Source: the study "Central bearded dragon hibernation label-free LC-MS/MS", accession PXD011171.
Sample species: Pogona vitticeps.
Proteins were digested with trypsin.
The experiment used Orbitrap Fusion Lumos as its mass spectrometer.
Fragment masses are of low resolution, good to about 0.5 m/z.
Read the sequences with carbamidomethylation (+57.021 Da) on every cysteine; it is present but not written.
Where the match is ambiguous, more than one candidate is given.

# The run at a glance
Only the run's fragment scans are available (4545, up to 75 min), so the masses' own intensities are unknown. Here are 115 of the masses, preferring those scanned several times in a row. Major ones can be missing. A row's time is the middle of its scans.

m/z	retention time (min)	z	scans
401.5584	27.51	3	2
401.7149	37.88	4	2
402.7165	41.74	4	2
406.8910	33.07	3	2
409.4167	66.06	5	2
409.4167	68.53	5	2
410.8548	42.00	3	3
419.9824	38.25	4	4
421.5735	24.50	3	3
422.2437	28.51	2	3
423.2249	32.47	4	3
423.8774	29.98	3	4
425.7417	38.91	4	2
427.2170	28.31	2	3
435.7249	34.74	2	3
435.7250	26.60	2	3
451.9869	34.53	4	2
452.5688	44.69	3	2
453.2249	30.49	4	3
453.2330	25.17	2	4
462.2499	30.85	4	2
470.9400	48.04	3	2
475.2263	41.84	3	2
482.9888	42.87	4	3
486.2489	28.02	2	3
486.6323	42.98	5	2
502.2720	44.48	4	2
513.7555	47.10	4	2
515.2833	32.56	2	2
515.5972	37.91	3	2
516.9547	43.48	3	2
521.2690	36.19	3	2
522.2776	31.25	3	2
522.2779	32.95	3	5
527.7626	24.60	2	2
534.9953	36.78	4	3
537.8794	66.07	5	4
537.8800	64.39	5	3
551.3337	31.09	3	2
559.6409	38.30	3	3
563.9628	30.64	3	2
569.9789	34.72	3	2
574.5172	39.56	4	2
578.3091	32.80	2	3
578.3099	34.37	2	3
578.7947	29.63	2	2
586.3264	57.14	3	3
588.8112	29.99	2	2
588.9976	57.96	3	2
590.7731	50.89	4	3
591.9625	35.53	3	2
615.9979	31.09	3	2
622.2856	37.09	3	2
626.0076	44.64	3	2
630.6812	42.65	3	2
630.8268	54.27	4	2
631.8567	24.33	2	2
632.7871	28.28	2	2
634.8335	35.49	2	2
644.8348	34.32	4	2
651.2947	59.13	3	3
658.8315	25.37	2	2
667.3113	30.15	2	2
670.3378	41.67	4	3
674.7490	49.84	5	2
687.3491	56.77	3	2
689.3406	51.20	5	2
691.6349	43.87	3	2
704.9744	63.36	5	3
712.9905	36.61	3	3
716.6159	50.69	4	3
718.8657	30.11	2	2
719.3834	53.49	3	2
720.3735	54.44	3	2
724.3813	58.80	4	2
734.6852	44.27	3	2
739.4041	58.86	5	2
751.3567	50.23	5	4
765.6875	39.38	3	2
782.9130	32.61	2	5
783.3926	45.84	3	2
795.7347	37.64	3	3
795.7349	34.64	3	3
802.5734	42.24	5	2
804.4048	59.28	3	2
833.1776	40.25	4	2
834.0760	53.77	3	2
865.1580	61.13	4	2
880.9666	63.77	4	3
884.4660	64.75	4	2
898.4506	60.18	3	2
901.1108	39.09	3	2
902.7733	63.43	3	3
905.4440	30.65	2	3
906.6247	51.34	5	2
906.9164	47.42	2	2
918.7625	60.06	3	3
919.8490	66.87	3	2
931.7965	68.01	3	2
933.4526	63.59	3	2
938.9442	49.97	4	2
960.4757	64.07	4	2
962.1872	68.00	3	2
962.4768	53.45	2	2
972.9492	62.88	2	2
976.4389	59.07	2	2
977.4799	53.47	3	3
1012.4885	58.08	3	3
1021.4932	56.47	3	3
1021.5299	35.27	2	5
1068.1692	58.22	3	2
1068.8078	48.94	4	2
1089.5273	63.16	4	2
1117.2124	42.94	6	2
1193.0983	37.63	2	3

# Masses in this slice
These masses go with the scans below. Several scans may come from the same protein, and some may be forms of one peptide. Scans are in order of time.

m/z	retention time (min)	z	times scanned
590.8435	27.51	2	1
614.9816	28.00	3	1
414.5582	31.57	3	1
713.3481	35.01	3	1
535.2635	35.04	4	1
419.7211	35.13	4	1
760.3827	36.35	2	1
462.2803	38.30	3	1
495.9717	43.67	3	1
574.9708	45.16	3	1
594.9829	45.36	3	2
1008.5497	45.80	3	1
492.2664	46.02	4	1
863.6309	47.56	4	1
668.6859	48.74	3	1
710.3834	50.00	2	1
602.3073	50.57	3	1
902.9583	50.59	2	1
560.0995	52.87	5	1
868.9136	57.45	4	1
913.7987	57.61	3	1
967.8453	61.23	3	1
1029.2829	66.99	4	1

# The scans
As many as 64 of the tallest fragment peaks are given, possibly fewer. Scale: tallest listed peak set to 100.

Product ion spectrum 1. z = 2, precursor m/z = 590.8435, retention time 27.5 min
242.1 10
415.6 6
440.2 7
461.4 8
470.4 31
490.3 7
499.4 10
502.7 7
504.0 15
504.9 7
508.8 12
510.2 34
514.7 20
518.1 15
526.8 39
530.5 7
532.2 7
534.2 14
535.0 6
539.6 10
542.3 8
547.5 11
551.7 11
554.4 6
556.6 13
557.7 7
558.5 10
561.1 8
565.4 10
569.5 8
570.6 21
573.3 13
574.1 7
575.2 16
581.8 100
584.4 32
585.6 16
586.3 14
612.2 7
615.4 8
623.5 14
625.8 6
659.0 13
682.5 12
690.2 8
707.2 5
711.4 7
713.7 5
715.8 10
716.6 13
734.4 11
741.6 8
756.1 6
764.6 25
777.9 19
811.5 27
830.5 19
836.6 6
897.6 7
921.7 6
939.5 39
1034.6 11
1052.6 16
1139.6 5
Peptide call: LQKEIERHK (prob. 0.99)
From: ATPase inhibitor, mitochondrial (ATP5IF1, A0A6J0V3U2)
Fragment annotation: y3 440.2, y4 569.5, y5 682.5, y6 811.5, y7 939.5, y7(2+) 470.4, b2 242.1, b4 499.4, b6 741.6, b7 897.6, b8 1034.6, b8(2+) 518.1, y7-18 921.7, precursor-18(2+) 581.8

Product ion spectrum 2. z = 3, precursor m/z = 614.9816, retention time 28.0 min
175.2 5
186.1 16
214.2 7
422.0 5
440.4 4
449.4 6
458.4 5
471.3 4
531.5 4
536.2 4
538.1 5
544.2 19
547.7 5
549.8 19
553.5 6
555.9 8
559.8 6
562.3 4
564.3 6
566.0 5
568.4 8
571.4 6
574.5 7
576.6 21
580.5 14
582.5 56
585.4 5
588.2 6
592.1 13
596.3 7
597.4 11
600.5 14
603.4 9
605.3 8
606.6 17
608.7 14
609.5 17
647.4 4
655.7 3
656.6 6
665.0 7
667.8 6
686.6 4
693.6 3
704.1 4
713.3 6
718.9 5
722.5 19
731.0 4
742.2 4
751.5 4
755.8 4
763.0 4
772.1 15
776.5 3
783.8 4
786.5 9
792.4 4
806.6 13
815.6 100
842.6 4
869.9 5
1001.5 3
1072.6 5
Peptide call: NVSVDQKDDNKEAKPR (prob. 0.99)
From: MAP/microtubule affinity-regulating kinase 3 (MARK3, A0A6J0UV88)
Fragment annotation: y1 175.2, y4 471.3, y5 600.5, y7 842.6, y9 1072.6, y11(2+) 665.0, y13(2+) 772.1, y14(2+) 815.6, y14(3+) 544.2, b2 214.2, b9 1001.5, b14(2+) 786.5, y10-18(2+) 592.1, y14-18(2+) 806.6, a2 186.1, y12(2+) or b13(2+) 722.5

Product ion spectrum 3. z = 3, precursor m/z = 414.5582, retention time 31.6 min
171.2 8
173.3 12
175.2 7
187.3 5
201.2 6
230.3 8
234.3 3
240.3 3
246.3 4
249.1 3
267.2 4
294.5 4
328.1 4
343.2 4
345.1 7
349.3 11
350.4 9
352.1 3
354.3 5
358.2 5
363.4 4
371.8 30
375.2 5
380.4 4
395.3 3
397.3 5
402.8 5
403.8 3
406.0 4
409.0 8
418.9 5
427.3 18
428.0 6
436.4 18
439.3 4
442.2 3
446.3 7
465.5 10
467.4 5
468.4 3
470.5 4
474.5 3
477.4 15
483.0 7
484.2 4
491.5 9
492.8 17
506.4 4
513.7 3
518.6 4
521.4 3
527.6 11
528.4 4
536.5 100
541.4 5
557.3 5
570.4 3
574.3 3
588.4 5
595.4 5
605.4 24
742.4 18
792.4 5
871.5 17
Peptide call: GLSLEHQKSSR (prob. 0.99)
From: Protein MTSS 2 isoform X1 (MTSS2, A0ABM5ETM4)
Fragment annotation: y1 175.2, y3 349.3, y4 477.4, y5 605.4, y6 742.4, y6(2+) 371.8, y7 871.5, y7(2+) 436.4, y8(2+) 492.8, y9(2+) 536.5, b2 171.2, y7-18(2+) 427.3, y9-18(2+) 527.6, precursor-18(3+) 409.0

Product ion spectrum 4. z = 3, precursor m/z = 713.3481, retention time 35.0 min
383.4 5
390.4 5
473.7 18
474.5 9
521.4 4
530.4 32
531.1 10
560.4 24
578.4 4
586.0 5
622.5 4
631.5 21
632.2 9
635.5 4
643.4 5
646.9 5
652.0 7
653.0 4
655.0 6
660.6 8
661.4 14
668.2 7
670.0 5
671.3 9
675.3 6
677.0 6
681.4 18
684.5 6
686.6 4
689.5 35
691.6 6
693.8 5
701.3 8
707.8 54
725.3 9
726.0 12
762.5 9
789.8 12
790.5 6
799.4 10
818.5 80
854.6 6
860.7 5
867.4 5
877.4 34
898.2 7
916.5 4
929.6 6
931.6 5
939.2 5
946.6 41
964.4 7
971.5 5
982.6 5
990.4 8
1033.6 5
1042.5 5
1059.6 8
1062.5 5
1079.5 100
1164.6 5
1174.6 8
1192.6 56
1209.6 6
Peptide call: RSQTSTTDSDLKEEGIQSR (prob. 0.99)
From: MAP/microtubule affinity-regulating kinase 3 (MARK3, A0A6J0UV88)
Fragment annotation: y3 390.4, y6 689.5, y7 818.5, y8 946.6, y9 1059.6, y9(2+) 530.4, y11(2+) 631.5, b6 661.4, b7 762.5, b8 877.4, b9 964.4, b10 1079.5, b11 1192.6, b13(2+) 725.3, y8-17 929.6, b6-18 643.4, b9-18(2+) or y8(2+) 473.7, y5 or b5 560.4, b14(2+) or y14(2+) 789.8, precursor-18(3+) 707.8

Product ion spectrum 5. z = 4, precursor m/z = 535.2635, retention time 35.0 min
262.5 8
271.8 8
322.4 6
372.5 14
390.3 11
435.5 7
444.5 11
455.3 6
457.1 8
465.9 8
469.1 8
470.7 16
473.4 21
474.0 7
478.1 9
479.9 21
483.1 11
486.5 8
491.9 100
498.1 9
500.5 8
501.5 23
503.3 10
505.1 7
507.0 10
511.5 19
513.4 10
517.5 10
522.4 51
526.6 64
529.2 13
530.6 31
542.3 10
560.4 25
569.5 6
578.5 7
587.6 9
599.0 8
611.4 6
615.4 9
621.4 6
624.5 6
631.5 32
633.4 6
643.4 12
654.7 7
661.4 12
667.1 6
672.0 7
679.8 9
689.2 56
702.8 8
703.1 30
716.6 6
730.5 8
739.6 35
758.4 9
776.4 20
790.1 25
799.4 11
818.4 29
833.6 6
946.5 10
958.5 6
Same neutral mass as scan 4, in a different charge state and at about the same time. The peaks in common include scan 4's b6, y3, y7, y9(2+) and y11(2+).
Peptide call: RSQTSTTDSDLKEEGIQSR (prob. 0.99)
From: MAP/microtubule affinity-regulating kinase 3 (MARK3, A0A6J0UV88)
Fragment annotation: y3 390.3, y4 503.3, y7 818.4, y9(2+) 530.6, y11(2+) 631.5, y12(2+) 689.2, y13(2+) 739.6, y15(2+) 833.6, b4 473.4, b6 661.4, b9(2+) 483.1, y13-18(2+) 730.5, b4-18 455.3, b6-18 643.4, b13-18(2+) 716.6, b5-18 or y5-18 542.3, y5 or b5 560.4, b14(2+) or y14(2+) 790.1, y8 or b9-18 946.5

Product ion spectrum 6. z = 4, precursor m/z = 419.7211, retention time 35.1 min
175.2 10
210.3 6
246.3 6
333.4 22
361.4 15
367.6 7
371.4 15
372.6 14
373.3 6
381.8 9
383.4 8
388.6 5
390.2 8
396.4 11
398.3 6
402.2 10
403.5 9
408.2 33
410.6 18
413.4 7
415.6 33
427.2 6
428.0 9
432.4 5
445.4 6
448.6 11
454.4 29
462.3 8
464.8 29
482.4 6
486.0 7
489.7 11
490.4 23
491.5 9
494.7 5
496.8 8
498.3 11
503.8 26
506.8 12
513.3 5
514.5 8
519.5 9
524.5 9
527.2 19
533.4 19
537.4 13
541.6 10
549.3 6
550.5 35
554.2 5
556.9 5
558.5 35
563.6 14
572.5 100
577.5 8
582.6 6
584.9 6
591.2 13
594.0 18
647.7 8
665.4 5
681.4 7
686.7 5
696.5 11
Peptide call: RFGESSSRVHLSSAR (prob. 0.99)
From: Neurofilament light polypeptide (NEFL, A0ABM5EP57)
Fragment annotation: y1 175.2, y2 246.3, y5 533.4, y10(2+) 550.5, y11(2+) 594.0, b3 361.4, b4 490.4, b5 577.5, b9(2+) 503.8, b10(2+) 572.5, y3 or a3 333.4, b8(2+) or y8-18(2+) 454.4, precursor-18(4+) 415.6, b4+i 491.5

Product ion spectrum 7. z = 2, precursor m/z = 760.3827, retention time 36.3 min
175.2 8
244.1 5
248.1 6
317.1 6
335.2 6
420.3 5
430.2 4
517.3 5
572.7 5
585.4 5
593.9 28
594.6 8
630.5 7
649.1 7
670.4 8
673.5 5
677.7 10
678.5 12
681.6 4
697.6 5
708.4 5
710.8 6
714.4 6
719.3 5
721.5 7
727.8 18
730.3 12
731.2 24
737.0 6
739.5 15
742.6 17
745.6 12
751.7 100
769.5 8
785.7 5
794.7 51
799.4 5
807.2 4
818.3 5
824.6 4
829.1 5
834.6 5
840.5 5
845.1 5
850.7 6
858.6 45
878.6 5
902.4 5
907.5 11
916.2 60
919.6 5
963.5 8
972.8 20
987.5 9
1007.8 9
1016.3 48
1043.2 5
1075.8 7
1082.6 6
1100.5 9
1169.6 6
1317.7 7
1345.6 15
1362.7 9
Peptide call: FGESSSRVHLSSAR (prob. 0.95)
From: Neurofilament light polypeptide (NEFL, A0ABM5EP57)
Fragment annotation: y1 175.2, y4 420.3, y6 670.4, y7 769.5, y11(2+) 593.9, b9 987.5, b10 1100.5, b13 1345.6, y8-18 907.5, b3-17 317.1, a13 1317.7, precursor-18(2+) 751.7

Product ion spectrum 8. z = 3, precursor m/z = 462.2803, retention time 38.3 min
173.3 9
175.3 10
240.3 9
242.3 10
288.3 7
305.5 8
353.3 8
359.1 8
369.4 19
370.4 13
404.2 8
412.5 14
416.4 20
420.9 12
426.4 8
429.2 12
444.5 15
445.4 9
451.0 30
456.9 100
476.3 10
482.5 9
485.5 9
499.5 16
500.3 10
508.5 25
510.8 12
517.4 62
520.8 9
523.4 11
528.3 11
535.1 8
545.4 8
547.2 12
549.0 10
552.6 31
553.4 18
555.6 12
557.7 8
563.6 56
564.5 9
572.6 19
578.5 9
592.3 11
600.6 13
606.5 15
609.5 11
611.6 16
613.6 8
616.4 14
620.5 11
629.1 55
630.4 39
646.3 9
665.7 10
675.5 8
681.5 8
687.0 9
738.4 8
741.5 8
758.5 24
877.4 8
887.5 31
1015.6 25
Peptide call: KLQKEQLTQLR (prob. 0.99)
From: ATPase inhibitor, mitochondrial (ATP5IF1, A0A6J0V3U2)
Fragment annotation: y2 288.3, y3 416.4, y4 517.4, y5 630.4, y6 758.5, y7 887.5, y7(2+) 444.5, y8 1015.6, y8(2+) 508.5, y9(2+) 572.6, y10(2+) 629.1, b2 242.3, b8(2+) 485.5, b10(3+) 404.2, b3-17 353.3, b6-17 738.4, b6-18(2+) 369.4, b8-18(2+) 476.3

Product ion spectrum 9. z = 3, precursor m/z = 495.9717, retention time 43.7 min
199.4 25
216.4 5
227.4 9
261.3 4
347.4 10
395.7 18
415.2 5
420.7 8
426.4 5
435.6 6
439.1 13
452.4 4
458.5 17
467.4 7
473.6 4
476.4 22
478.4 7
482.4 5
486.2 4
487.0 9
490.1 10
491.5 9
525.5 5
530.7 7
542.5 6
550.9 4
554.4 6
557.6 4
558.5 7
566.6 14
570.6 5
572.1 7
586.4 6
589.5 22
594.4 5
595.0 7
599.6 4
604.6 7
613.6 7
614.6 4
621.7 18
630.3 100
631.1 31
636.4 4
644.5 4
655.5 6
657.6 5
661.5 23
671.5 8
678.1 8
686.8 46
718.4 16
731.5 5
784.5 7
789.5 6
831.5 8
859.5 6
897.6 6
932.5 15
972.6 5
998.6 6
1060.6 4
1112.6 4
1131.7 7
Peptide call: LLKAKTLEIEATR (prob. 0.99)
From: Neurofilament light polypeptide (NEFL, A0ABM5EP57)
Fragment annotation: y3 347.4, y4 476.4, y5 589.5, y6 718.4, y7 831.5, y8 932.5, y10 1131.7, y10(2+) 566.6, y11(2+) 630.3, y11(3+) 420.7, y12(2+) 686.8, b2 227.4, b4 426.4, b5 554.4, b6 655.5, b10(2+) 570.6, y11-18(2+) 621.7, y12-18(2+) 678.1, a2 199.4, precursor-18(3+) 490.1

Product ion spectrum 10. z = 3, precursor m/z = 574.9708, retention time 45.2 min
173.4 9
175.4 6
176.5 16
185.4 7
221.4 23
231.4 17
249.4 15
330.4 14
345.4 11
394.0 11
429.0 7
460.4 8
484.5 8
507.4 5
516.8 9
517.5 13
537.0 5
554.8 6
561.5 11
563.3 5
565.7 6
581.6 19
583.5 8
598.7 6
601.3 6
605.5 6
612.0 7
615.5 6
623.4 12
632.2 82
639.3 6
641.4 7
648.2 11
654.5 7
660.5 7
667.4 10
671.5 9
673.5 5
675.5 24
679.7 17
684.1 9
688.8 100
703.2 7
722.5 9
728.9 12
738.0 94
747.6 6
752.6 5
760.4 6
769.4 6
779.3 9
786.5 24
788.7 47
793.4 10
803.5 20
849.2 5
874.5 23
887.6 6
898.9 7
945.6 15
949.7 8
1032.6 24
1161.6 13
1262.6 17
Peptide call: FTVLTESAAKNTDAVR (prob. 0.99)
From: Neurofilament light polypeptide (NEFL, A0ABM5EP57)
Fragment annotation: y3 345.4, y3(2+) 173.4, y4 460.4, y5 561.5, y6 675.5, y7 803.5, y8 874.5, y9 945.6, y10 1032.6, y10(2+) 516.8, y11 1161.6, y11(2+) 581.6, y12 1262.6, y13(2+) 688.8, y14(2+) 738.0, y15(2+) 788.7, b2 249.4, y7-17 786.5, y14-18(2+) 728.9, b3-18 330.4, b6-18 673.5, b7-18 760.4, y12(2+) or b12(2+) 632.2

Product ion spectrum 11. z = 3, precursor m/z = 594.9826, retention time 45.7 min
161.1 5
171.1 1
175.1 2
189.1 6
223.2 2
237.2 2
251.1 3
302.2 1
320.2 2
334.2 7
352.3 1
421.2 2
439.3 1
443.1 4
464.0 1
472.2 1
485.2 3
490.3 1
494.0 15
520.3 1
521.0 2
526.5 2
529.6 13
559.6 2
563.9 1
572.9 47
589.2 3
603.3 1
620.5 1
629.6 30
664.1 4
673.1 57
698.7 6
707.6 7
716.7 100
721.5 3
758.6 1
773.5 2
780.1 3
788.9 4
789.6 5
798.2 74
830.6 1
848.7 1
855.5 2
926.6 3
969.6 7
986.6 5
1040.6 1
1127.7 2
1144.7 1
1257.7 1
Peptide call: STYSSLSAPVSSVSVRR (prob. 0.99)
From: Neurofilament light polypeptide (NEFL, A0ABM5EP57)
Fragment annotation: y9 986.6, y9(2+) 494.0, y10(2+) 529.6, y11 1144.7, y11(2+) 572.9, y12(2+) 629.6, y13(2+) 673.1, y14(2+) 716.7, y15(2+) 798.2, b2 189.1, y9-17 969.6, y13-18(2+) 664.1, y14-18(2+) 707.6, y15-18(2+) 788.9, b3-18 334.2, a2 161.1, precursor-18(3+) 589.2

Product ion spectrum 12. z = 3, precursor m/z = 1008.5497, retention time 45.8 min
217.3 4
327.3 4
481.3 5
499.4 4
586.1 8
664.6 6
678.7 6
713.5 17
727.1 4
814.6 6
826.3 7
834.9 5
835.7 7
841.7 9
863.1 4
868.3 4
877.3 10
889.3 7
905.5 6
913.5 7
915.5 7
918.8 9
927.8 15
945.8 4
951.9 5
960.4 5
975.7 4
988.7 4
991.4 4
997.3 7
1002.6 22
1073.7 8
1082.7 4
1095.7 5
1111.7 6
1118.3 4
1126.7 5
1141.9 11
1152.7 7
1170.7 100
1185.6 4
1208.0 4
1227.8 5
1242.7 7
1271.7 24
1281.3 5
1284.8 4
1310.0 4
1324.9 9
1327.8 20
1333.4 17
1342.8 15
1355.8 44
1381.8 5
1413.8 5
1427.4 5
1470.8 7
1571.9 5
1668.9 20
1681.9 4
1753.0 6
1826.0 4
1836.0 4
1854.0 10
Peptide call: MIQTKRPASTAGLPTGAATPASTTPGVATIR (prob. 0.90)
From: Protein MTSS 2 isoform X1 (MTSS2, A0ABM5ETM4)
Fragment annotation: y7 713.5, y8 814.6, y9 915.5, y10 1002.6, y11 1073.7, y12 1170.7, y12(2+) 586.1, y13 1271.7, y14 1342.8, y15 1413.8, y16 1470.8, y17 1571.9, y18 1668.9, b11 1185.6, b12 1242.7, b13 1355.8, b13(2+) 678.7, b17 1681.9, b17(2+) 841.7, b18 1753.0, b18(2+) 877.3, b19 1854.0, b19(2+) 927.8, y12-18 1152.7, y14-18 1324.9, b19-18 1836.0, b19-18(2+) 918.8, a2 217.3, a13 1327.8

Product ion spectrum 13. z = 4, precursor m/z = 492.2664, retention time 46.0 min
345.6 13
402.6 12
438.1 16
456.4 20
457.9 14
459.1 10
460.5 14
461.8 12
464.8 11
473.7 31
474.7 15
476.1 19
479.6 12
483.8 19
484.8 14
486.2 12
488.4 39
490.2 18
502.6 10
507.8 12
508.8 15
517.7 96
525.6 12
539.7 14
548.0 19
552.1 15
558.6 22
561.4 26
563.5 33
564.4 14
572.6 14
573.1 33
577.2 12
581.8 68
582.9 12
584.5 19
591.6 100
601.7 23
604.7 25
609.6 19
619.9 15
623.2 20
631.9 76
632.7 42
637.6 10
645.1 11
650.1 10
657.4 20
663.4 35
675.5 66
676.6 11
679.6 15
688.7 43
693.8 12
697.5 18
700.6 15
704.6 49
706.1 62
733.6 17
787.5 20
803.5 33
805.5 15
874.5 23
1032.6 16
Relative to scan 10, the neutral mass is about 243.15 Da heavier. Recurring here: that scan's y4, y5, y6, y7, y8, y10 and y13(2+).
Peptide call: SRFTVLTESAAKNTDAVR (prob. 0.99)
From: Neurofilament light polypeptide (NEFL, A0ABM5EP57)
Fragment annotation: y4 460.5, y5 561.4, y6 675.5, y7 803.5, y8 874.5, y8(2+) 438.1, y9(2+) 473.7, y10 1032.6, y12(2+) 631.9, y13(2+) 688.7, b5 591.6, b6 704.6, b7 805.5, b7-18 787.5, y6+i 676.6

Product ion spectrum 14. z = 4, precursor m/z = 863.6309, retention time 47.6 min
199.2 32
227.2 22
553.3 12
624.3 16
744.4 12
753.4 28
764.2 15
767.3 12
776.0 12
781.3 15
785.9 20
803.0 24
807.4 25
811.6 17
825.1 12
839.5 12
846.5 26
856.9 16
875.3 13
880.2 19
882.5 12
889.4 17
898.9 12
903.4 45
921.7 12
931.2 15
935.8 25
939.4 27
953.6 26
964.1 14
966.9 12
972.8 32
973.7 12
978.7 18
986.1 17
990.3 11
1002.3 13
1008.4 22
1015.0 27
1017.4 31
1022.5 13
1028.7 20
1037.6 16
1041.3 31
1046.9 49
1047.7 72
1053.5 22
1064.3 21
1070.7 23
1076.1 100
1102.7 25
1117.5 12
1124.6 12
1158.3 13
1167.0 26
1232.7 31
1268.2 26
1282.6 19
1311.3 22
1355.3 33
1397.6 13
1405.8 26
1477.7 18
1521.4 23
Peptide call: LISPSGSTSSAMEMQSVHSHDGTANGEEAAFCR (prob. 0.99)
From: Transcription intermediary factor 1-beta isoform X1 (TRIM28, A0A6J0VHL3)
Fragment annotation: y4 553.3, y5 624.3, y6 753.4, y7 882.5, y8 939.4, y9 1053.5, y10 1124.6, y12 1282.6, y13 1397.6, y15(2+) 811.6, y16(2+) 880.2, y18(2+) 972.8, y20(2+) 1102.7, y21(2+) 1167.0, y22(2+) 1232.7, y23(2+) 1268.2, y25(2+) 1355.3, y28(2+) 1477.7, y29(2+) 1521.4, y30(3+) 1046.9, y31(3+) 1076.1, b2 227.2, y18-18(2+) 964.1, a2 199.2, y26(2+) or b28-18(2+) 1405.8

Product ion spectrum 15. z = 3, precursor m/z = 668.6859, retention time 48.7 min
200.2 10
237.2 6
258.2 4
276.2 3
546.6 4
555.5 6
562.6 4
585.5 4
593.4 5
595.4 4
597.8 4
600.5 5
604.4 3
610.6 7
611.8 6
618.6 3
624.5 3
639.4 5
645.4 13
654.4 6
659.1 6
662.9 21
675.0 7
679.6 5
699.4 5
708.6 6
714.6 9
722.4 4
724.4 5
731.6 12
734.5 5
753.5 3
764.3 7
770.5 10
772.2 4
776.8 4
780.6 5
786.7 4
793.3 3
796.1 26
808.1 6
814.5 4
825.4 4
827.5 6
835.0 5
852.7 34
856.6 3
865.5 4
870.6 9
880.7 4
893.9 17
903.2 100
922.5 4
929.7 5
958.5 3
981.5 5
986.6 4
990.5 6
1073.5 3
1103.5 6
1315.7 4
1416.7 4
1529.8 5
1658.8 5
Peptide call: AKTLEIEATRGMNEALEK (prob. 0.99)
From: Neurofilament light polypeptide (NEFL, A0ABM5EP57)
Fragment annotation: y2 276.2, y11(2+) 610.6, y12(2+) 675.0, y13(2+) 731.6, y14(2+) 796.1, y15(2+) 852.7, y16(2+) 903.2, y17(3+) 645.4, b2 200.2, b8 856.6, b13(2+) 708.6, b17(2+) 929.7, y2-18 258.2, y16-18(2+) 893.9, precursor-18(3+) 662.9

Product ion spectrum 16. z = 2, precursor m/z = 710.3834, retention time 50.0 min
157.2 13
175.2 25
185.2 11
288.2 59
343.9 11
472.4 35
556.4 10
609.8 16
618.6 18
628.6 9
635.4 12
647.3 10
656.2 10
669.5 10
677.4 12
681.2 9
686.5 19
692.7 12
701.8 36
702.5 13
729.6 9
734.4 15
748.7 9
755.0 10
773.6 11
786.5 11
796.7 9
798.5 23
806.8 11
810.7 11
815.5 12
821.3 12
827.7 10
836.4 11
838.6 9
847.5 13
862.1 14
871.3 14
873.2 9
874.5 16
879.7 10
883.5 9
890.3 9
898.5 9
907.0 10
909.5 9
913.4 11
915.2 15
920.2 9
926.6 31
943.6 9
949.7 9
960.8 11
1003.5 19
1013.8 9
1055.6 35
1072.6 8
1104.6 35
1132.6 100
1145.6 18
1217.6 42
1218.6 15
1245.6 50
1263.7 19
Peptide call: ALYEQEIRELR (prob. 0.99)
From: Neurofilament light polypeptide (NEFL, A0ABM5EP57)
Fragment annotation: y1 175.2, y2 288.2, y5 686.5, y5(2+) 343.9, y6 815.5, y7 943.6, y7(2+) 472.4, y8 1072.6, y9(2+) 618.6, b2 185.2, b6 734.4, b7 847.5, b8 1003.5, b9 1132.6, b10 1245.6, y6-17 798.5, y8-17 1055.6, a9 1104.6, a2 or y1-18 157.2, a10 or y9-18 1217.6, precursor-18(2+) 701.8

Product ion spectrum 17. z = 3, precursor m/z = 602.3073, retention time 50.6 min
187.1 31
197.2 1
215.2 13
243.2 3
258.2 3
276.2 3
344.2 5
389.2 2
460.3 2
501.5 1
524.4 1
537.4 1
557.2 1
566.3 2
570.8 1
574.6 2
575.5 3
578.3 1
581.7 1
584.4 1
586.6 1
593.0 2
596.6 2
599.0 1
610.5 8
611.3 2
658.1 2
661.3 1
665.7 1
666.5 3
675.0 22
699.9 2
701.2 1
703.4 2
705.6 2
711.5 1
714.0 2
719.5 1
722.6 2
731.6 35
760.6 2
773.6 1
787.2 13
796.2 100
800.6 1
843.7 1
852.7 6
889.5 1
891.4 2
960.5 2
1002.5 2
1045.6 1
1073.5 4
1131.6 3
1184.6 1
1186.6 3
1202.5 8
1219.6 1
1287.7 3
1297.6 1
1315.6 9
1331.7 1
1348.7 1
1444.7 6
Compared with scan 15, this peptide measures about 199.14 Da lighter. The peaks in common include scan 15's y2, y11(2+), y12(2+), y13(2+), y14(2+) and y15(2+).
Peptide call: TLEIEATRGMNEALEK (prob. 0.99)
From: Neurofilament light polypeptide (NEFL, A0ABM5EP57)
Fragment annotation: y2 276.2, y4 460.3, y11(2+) 610.5, y12(2+) 675.0, y13(2+) 731.6, y14(2+) 796.2, y15(2+) 852.7, b2 215.2, b3 344.2, y2-18 258.2, y10-17 1131.6, y11-17 1202.5, y13-17 1444.7, y14-18(2+) 787.2, b13-18(2+) 699.9, a2 187.1, precursor-18(3+) 596.6

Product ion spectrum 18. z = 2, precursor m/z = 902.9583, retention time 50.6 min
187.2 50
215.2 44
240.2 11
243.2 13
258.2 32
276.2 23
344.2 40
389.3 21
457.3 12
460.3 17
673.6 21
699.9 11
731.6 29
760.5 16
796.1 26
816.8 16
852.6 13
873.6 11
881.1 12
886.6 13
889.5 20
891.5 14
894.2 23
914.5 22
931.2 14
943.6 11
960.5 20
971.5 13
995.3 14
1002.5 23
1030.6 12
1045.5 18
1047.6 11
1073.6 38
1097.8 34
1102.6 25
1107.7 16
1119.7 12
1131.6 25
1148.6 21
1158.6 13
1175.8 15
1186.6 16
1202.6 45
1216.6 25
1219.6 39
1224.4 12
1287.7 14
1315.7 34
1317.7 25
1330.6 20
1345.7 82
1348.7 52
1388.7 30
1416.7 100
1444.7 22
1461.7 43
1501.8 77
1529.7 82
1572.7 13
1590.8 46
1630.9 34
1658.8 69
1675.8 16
The same neutral mass as scan 17, at another charge and at about the same time. Recurring here: scan 17's b2, b3, y2, y4, y13(2+), y14(2+) and y15(2+).
Peptide call: TLEIEATRGMNEALEK (prob. 0.99)
From: Neurofilament light polypeptide (NEFL, A0ABM5EP57)
Fragment annotation: y2 276.2, y3 389.3, y4 460.3, y8 891.5, y9 1047.6, y10 1148.6, y11 1219.6, y12 1348.7, y13 1461.7, y13(2+) 731.6, y14 1590.8, y14(2+) 796.1, y15(2+) 852.6, b2 215.2, b3 344.2, b4 457.3, b8 914.5, b9 971.5, b10 1102.6, b11 1216.6, b12 1345.7, b12(2+) 673.6, b13 1416.7, b14 1529.7, b15 1658.8, y2-18 258.2, y9-17 1030.6, y10-17 1131.6, y11-17 1202.6, y12-18 1330.6, y13-17 1444.7, y14-18 1572.7, a2 187.2, a9 943.6, a12 1317.7, a13 1388.7, precursor-18(2+) 894.2

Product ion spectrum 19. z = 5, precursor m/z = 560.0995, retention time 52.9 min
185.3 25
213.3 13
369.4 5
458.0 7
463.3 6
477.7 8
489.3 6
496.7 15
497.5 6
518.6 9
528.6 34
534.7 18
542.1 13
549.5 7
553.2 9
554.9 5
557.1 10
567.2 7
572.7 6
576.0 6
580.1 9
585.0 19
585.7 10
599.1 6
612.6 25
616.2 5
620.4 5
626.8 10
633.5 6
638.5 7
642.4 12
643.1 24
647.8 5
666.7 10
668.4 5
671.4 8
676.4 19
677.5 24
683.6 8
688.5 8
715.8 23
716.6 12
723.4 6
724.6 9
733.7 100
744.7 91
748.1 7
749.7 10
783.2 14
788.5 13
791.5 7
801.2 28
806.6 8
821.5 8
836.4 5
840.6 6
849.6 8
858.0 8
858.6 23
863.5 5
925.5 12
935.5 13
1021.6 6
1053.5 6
Peptide call: VLRPPGGGSNFNLGFDLPKEQQGGRR (prob. 0.99)
From: Jupiter microtubule associated homolog 1 (JPT1, A0A6J0UMN9)
Fragment annotation: y9(2+) 528.6, y10(2+) 585.0, y11(2+) 642.4, y13(2+) 744.7, y14(2+) 801.2, y14(3+) 534.7, y15(2+) 858.0, b2 213.3, b3 369.4, b6 620.4, b7 677.5, b9 821.5, b10 935.5, b11(2+) 542.1, b12(2+) 599.1, a2 or b3(2+) 185.3

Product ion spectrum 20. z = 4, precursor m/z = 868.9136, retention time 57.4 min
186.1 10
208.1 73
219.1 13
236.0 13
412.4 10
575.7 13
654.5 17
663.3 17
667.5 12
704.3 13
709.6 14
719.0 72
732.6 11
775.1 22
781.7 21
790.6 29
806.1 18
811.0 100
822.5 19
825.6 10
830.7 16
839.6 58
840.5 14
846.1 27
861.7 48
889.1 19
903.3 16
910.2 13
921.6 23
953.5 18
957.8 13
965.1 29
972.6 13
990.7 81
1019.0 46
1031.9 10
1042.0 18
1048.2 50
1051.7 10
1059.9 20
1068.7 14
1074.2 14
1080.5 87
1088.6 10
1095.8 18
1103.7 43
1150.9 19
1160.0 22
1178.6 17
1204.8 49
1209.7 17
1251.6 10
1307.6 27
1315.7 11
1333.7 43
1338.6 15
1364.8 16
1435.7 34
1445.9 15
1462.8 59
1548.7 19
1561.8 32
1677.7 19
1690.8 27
Peptide call: SFPSYYSSHVQEEQIEVEETIEASKVEEAK (prob. 0.99)
From: Neurofilament light polypeptide (NEFL, A0ABM5EP57)
Fragment annotation: y7 790.6, y8 861.7, y9 990.7, y10 1103.7, y11 1204.8, y12 1333.7, y12(2+) 667.5, y13 1462.8, y14 1561.8, y14(2+) 781.7, y15 1690.8, y15(2+) 846.1, y19(2+) 1095.8, y20(2+) 1160.0, y24(2+) 1364.8, y26(3+) 1019.0, y27(3+) 1048.2, y28(3+) 1080.5, y9-18 972.6, y12-18 1315.7, y17-18(2+) 957.8

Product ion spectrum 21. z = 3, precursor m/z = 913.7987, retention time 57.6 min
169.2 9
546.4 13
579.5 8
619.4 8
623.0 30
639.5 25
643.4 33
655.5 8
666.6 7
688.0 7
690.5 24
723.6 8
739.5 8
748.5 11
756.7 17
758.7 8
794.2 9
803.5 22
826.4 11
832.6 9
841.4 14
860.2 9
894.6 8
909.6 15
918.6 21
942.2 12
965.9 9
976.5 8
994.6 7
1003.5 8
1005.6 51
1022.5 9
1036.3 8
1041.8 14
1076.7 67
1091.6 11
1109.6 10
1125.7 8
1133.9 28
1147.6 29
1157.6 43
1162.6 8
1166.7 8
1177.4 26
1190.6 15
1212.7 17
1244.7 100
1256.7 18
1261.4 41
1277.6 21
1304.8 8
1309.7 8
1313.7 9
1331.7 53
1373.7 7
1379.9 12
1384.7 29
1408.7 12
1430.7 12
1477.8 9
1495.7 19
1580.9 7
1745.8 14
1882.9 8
Peptide call: MSPASIAAKHGEEVSPAASDLAMVLTR (prob. 0.99)
From: Protein MTSS 2 isoform X1 (MTSS2, A0ABM5ETM4)
Fragment annotation: y5 619.4, y6 690.5, y7 803.5, y8 918.6, y9 1005.6, y10 1076.7, y11 1147.6, y12 1244.7, y12(2+) 623.0, y13 1331.7, y13(2+) 666.6, y14 1430.7, y17 1745.8, y18 1882.9, y18(2+) 942.2, y20(2+) 1041.8, y22(2+) 1133.9, y23(2+) 1177.4, y24(2+) 1212.7, y25(2+) 1261.4, y25(3+) 841.4, y26(2+) 1304.8, b10 994.6, b13 1309.7, b13(2+) 655.5, b14 1408.7, b15 1495.7, b15(2+) 748.5, b17(2+) 832.6, y13-18 1313.7, b10-18 976.5, b12-18 1162.6, b15-18 1477.8, b15-18(2+) 739.5

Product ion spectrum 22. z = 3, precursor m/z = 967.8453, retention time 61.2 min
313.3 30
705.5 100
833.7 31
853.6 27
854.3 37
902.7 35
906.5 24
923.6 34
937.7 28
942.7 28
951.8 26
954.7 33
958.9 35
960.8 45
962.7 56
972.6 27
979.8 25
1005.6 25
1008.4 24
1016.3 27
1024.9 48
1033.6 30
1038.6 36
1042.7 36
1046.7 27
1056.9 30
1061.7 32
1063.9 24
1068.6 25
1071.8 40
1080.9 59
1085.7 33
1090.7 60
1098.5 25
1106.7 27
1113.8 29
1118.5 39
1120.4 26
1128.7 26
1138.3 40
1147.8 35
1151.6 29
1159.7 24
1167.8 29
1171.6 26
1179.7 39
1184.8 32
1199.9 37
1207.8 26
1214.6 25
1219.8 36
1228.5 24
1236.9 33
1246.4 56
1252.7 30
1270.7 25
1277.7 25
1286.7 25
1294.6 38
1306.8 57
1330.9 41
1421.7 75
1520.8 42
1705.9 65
Peptide call: QLAVSELLENVGQVDSEGAEKPPGPLPK (prob. 0.98)
From: Wolframin (WFS1, A0ABM5GHE5)
Fragment annotation: y7 705.5, y8 833.7, y9 962.7, y10 1033.6, y11 1090.7, y12 1219.8, y13 1306.8, y14 1421.7, y15 1520.8, y17 1705.9, y17(2+) 853.6, y20(2+) 1024.9, y21(2+) 1080.9, y26(2+) 1330.9, b3 313.3, b17(2+) 906.5, b22(2+) 1147.8, y22-18(2+) 1128.7, b11-17 1179.7

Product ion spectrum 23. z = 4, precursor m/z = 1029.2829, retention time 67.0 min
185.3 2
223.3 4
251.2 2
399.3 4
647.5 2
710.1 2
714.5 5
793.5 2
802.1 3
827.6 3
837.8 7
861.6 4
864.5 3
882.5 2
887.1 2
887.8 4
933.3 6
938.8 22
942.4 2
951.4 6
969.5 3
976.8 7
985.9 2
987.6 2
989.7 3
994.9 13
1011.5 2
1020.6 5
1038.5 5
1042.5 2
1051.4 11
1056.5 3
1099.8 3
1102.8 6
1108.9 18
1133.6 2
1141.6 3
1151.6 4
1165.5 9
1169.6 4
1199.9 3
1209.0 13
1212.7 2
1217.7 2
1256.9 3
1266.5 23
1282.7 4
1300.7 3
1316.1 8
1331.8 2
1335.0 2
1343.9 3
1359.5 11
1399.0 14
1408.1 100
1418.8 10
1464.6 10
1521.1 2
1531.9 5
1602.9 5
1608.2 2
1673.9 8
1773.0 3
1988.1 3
Peptide call: SYTTTTSSASSLLPSVDSLDLSQVAAISNDLKTIRSQEK (prob. 0.99)
From: Neurofilament light polypeptide (NEFL, A0ABM5EP57)
Fragment annotation: y5 647.5, y7 861.6, y8 989.7, y9 1102.8, y10 1217.7, y11 1331.8, y12 1418.8, y12(2+) 710.1, y13 1531.9, y14 1602.9, y14(2+) 802.1, y15 1673.9, y16 1773.0, y16(2+) 887.1, y18 1988.1, y18(2+) 994.9, y19(2+) 1051.4, y20(2+) 1108.9, y21(2+) 1165.5, y23(2+) 1266.5, y24(2+) 1316.1, y25(2+) 1359.5, y26(2+) 1408.1, y26(3+) 938.8, y27(2+) 1464.6, y28(2+) 1521.1, b2 251.2, b10 987.6, b13 1300.7, b25(2+) 1256.9, y26-18(2+) 1399.0, b9-18 882.5, b11-18 1056.5, b12-18 1169.6, a2 223.3, y22(2+) or b35(3+) 1209.0

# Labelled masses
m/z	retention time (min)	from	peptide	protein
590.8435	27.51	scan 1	LQKEIERHK	ATP5IF1
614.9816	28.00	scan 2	NVSVDQKDDNKEAKPR	MARK3
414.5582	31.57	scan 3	GLSLEHQKSSR	MTSS2
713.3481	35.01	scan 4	RSQTSTTDSDLKEEGIQSR	MARK3
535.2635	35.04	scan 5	RSQTSTTDSDLKEEGIQSR	MARK3
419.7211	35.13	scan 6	RFGESSSRVHLSSAR	NEFL
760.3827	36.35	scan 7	FGESSSRVHLSSAR	NEFL
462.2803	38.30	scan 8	KLQKEQLTQLR	ATP5IF1
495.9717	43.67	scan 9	LLKAKTLEIEATR	NEFL
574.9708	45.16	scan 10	FTVLTESAAKNTDAVR	NEFL
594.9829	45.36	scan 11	STYSSLSAPVSSVSVRR	NEFL
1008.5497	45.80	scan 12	MIQTKRPASTAGLPTGAATPASTTPGVATIR	MTSS2
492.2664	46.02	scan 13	SRFTVLTESAAKNTDAVR	NEFL
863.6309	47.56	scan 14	LISPSGSTSSAMEMQSVHSHDGTANGEEAAFCR	TRIM28
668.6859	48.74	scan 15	AKTLEIEATRGMNEALEK	NEFL
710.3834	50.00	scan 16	ALYEQEIRELR	NEFL
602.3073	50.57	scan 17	TLEIEATRGMNEALEK	NEFL
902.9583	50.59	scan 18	TLEIEATRGMNEALEK	NEFL
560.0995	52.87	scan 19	VLRPPGGGSNFNLGFDLPKEQQGGRR	JPT1
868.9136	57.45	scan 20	SFPSYYSSHVQEEQIEVEETIEASKVEEAK	NEFL
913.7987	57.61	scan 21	MSPASIAAKHGEEVSPAASDLAMVLTR	MTSS2
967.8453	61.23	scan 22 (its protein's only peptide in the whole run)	QLAVSELLENVGQVDSEGAEKPPGPLPK	WFS1 (rests on one peptide)
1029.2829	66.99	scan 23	SYTTTTSSASSLLPSVDSLDLSQVAAISNDLKTIRSQEK	NEFL

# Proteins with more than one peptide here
- Scans 1 and 8: 2 peptides of ATPase inhibitor, mitochondrial (ATP5IF1, A0A6J0V3U2). These scans cover residues 61-71 and 88-96 of its 106 residues.
- Scans 2, 4 and 5: 2 peptides of MAP/microtubule affinity-regulating kinase 3 (MARK3, A0A6J0UV88). These scans cover residues 450-468 and 655-670 of its 767 residues.
- Scans 3, 12 and 21: 3 peptides of Protein MTSS 2 isoform X1 (MTSS2, A0ABM5ETM4). These scans cover residues 393-430 and 496-526 of its 713 residues.
- Scans 6, 7, 9, 10, 11, 13, 15, 16, 17, 18, 20 and 23: 11 peptides of Neurofilament light polypeptide (NEFL, A0ABM5EP57). These scans cover residues 16-30, 45-100, 146-156, 292-309, 321-341 and 448-477 of its 588 residues.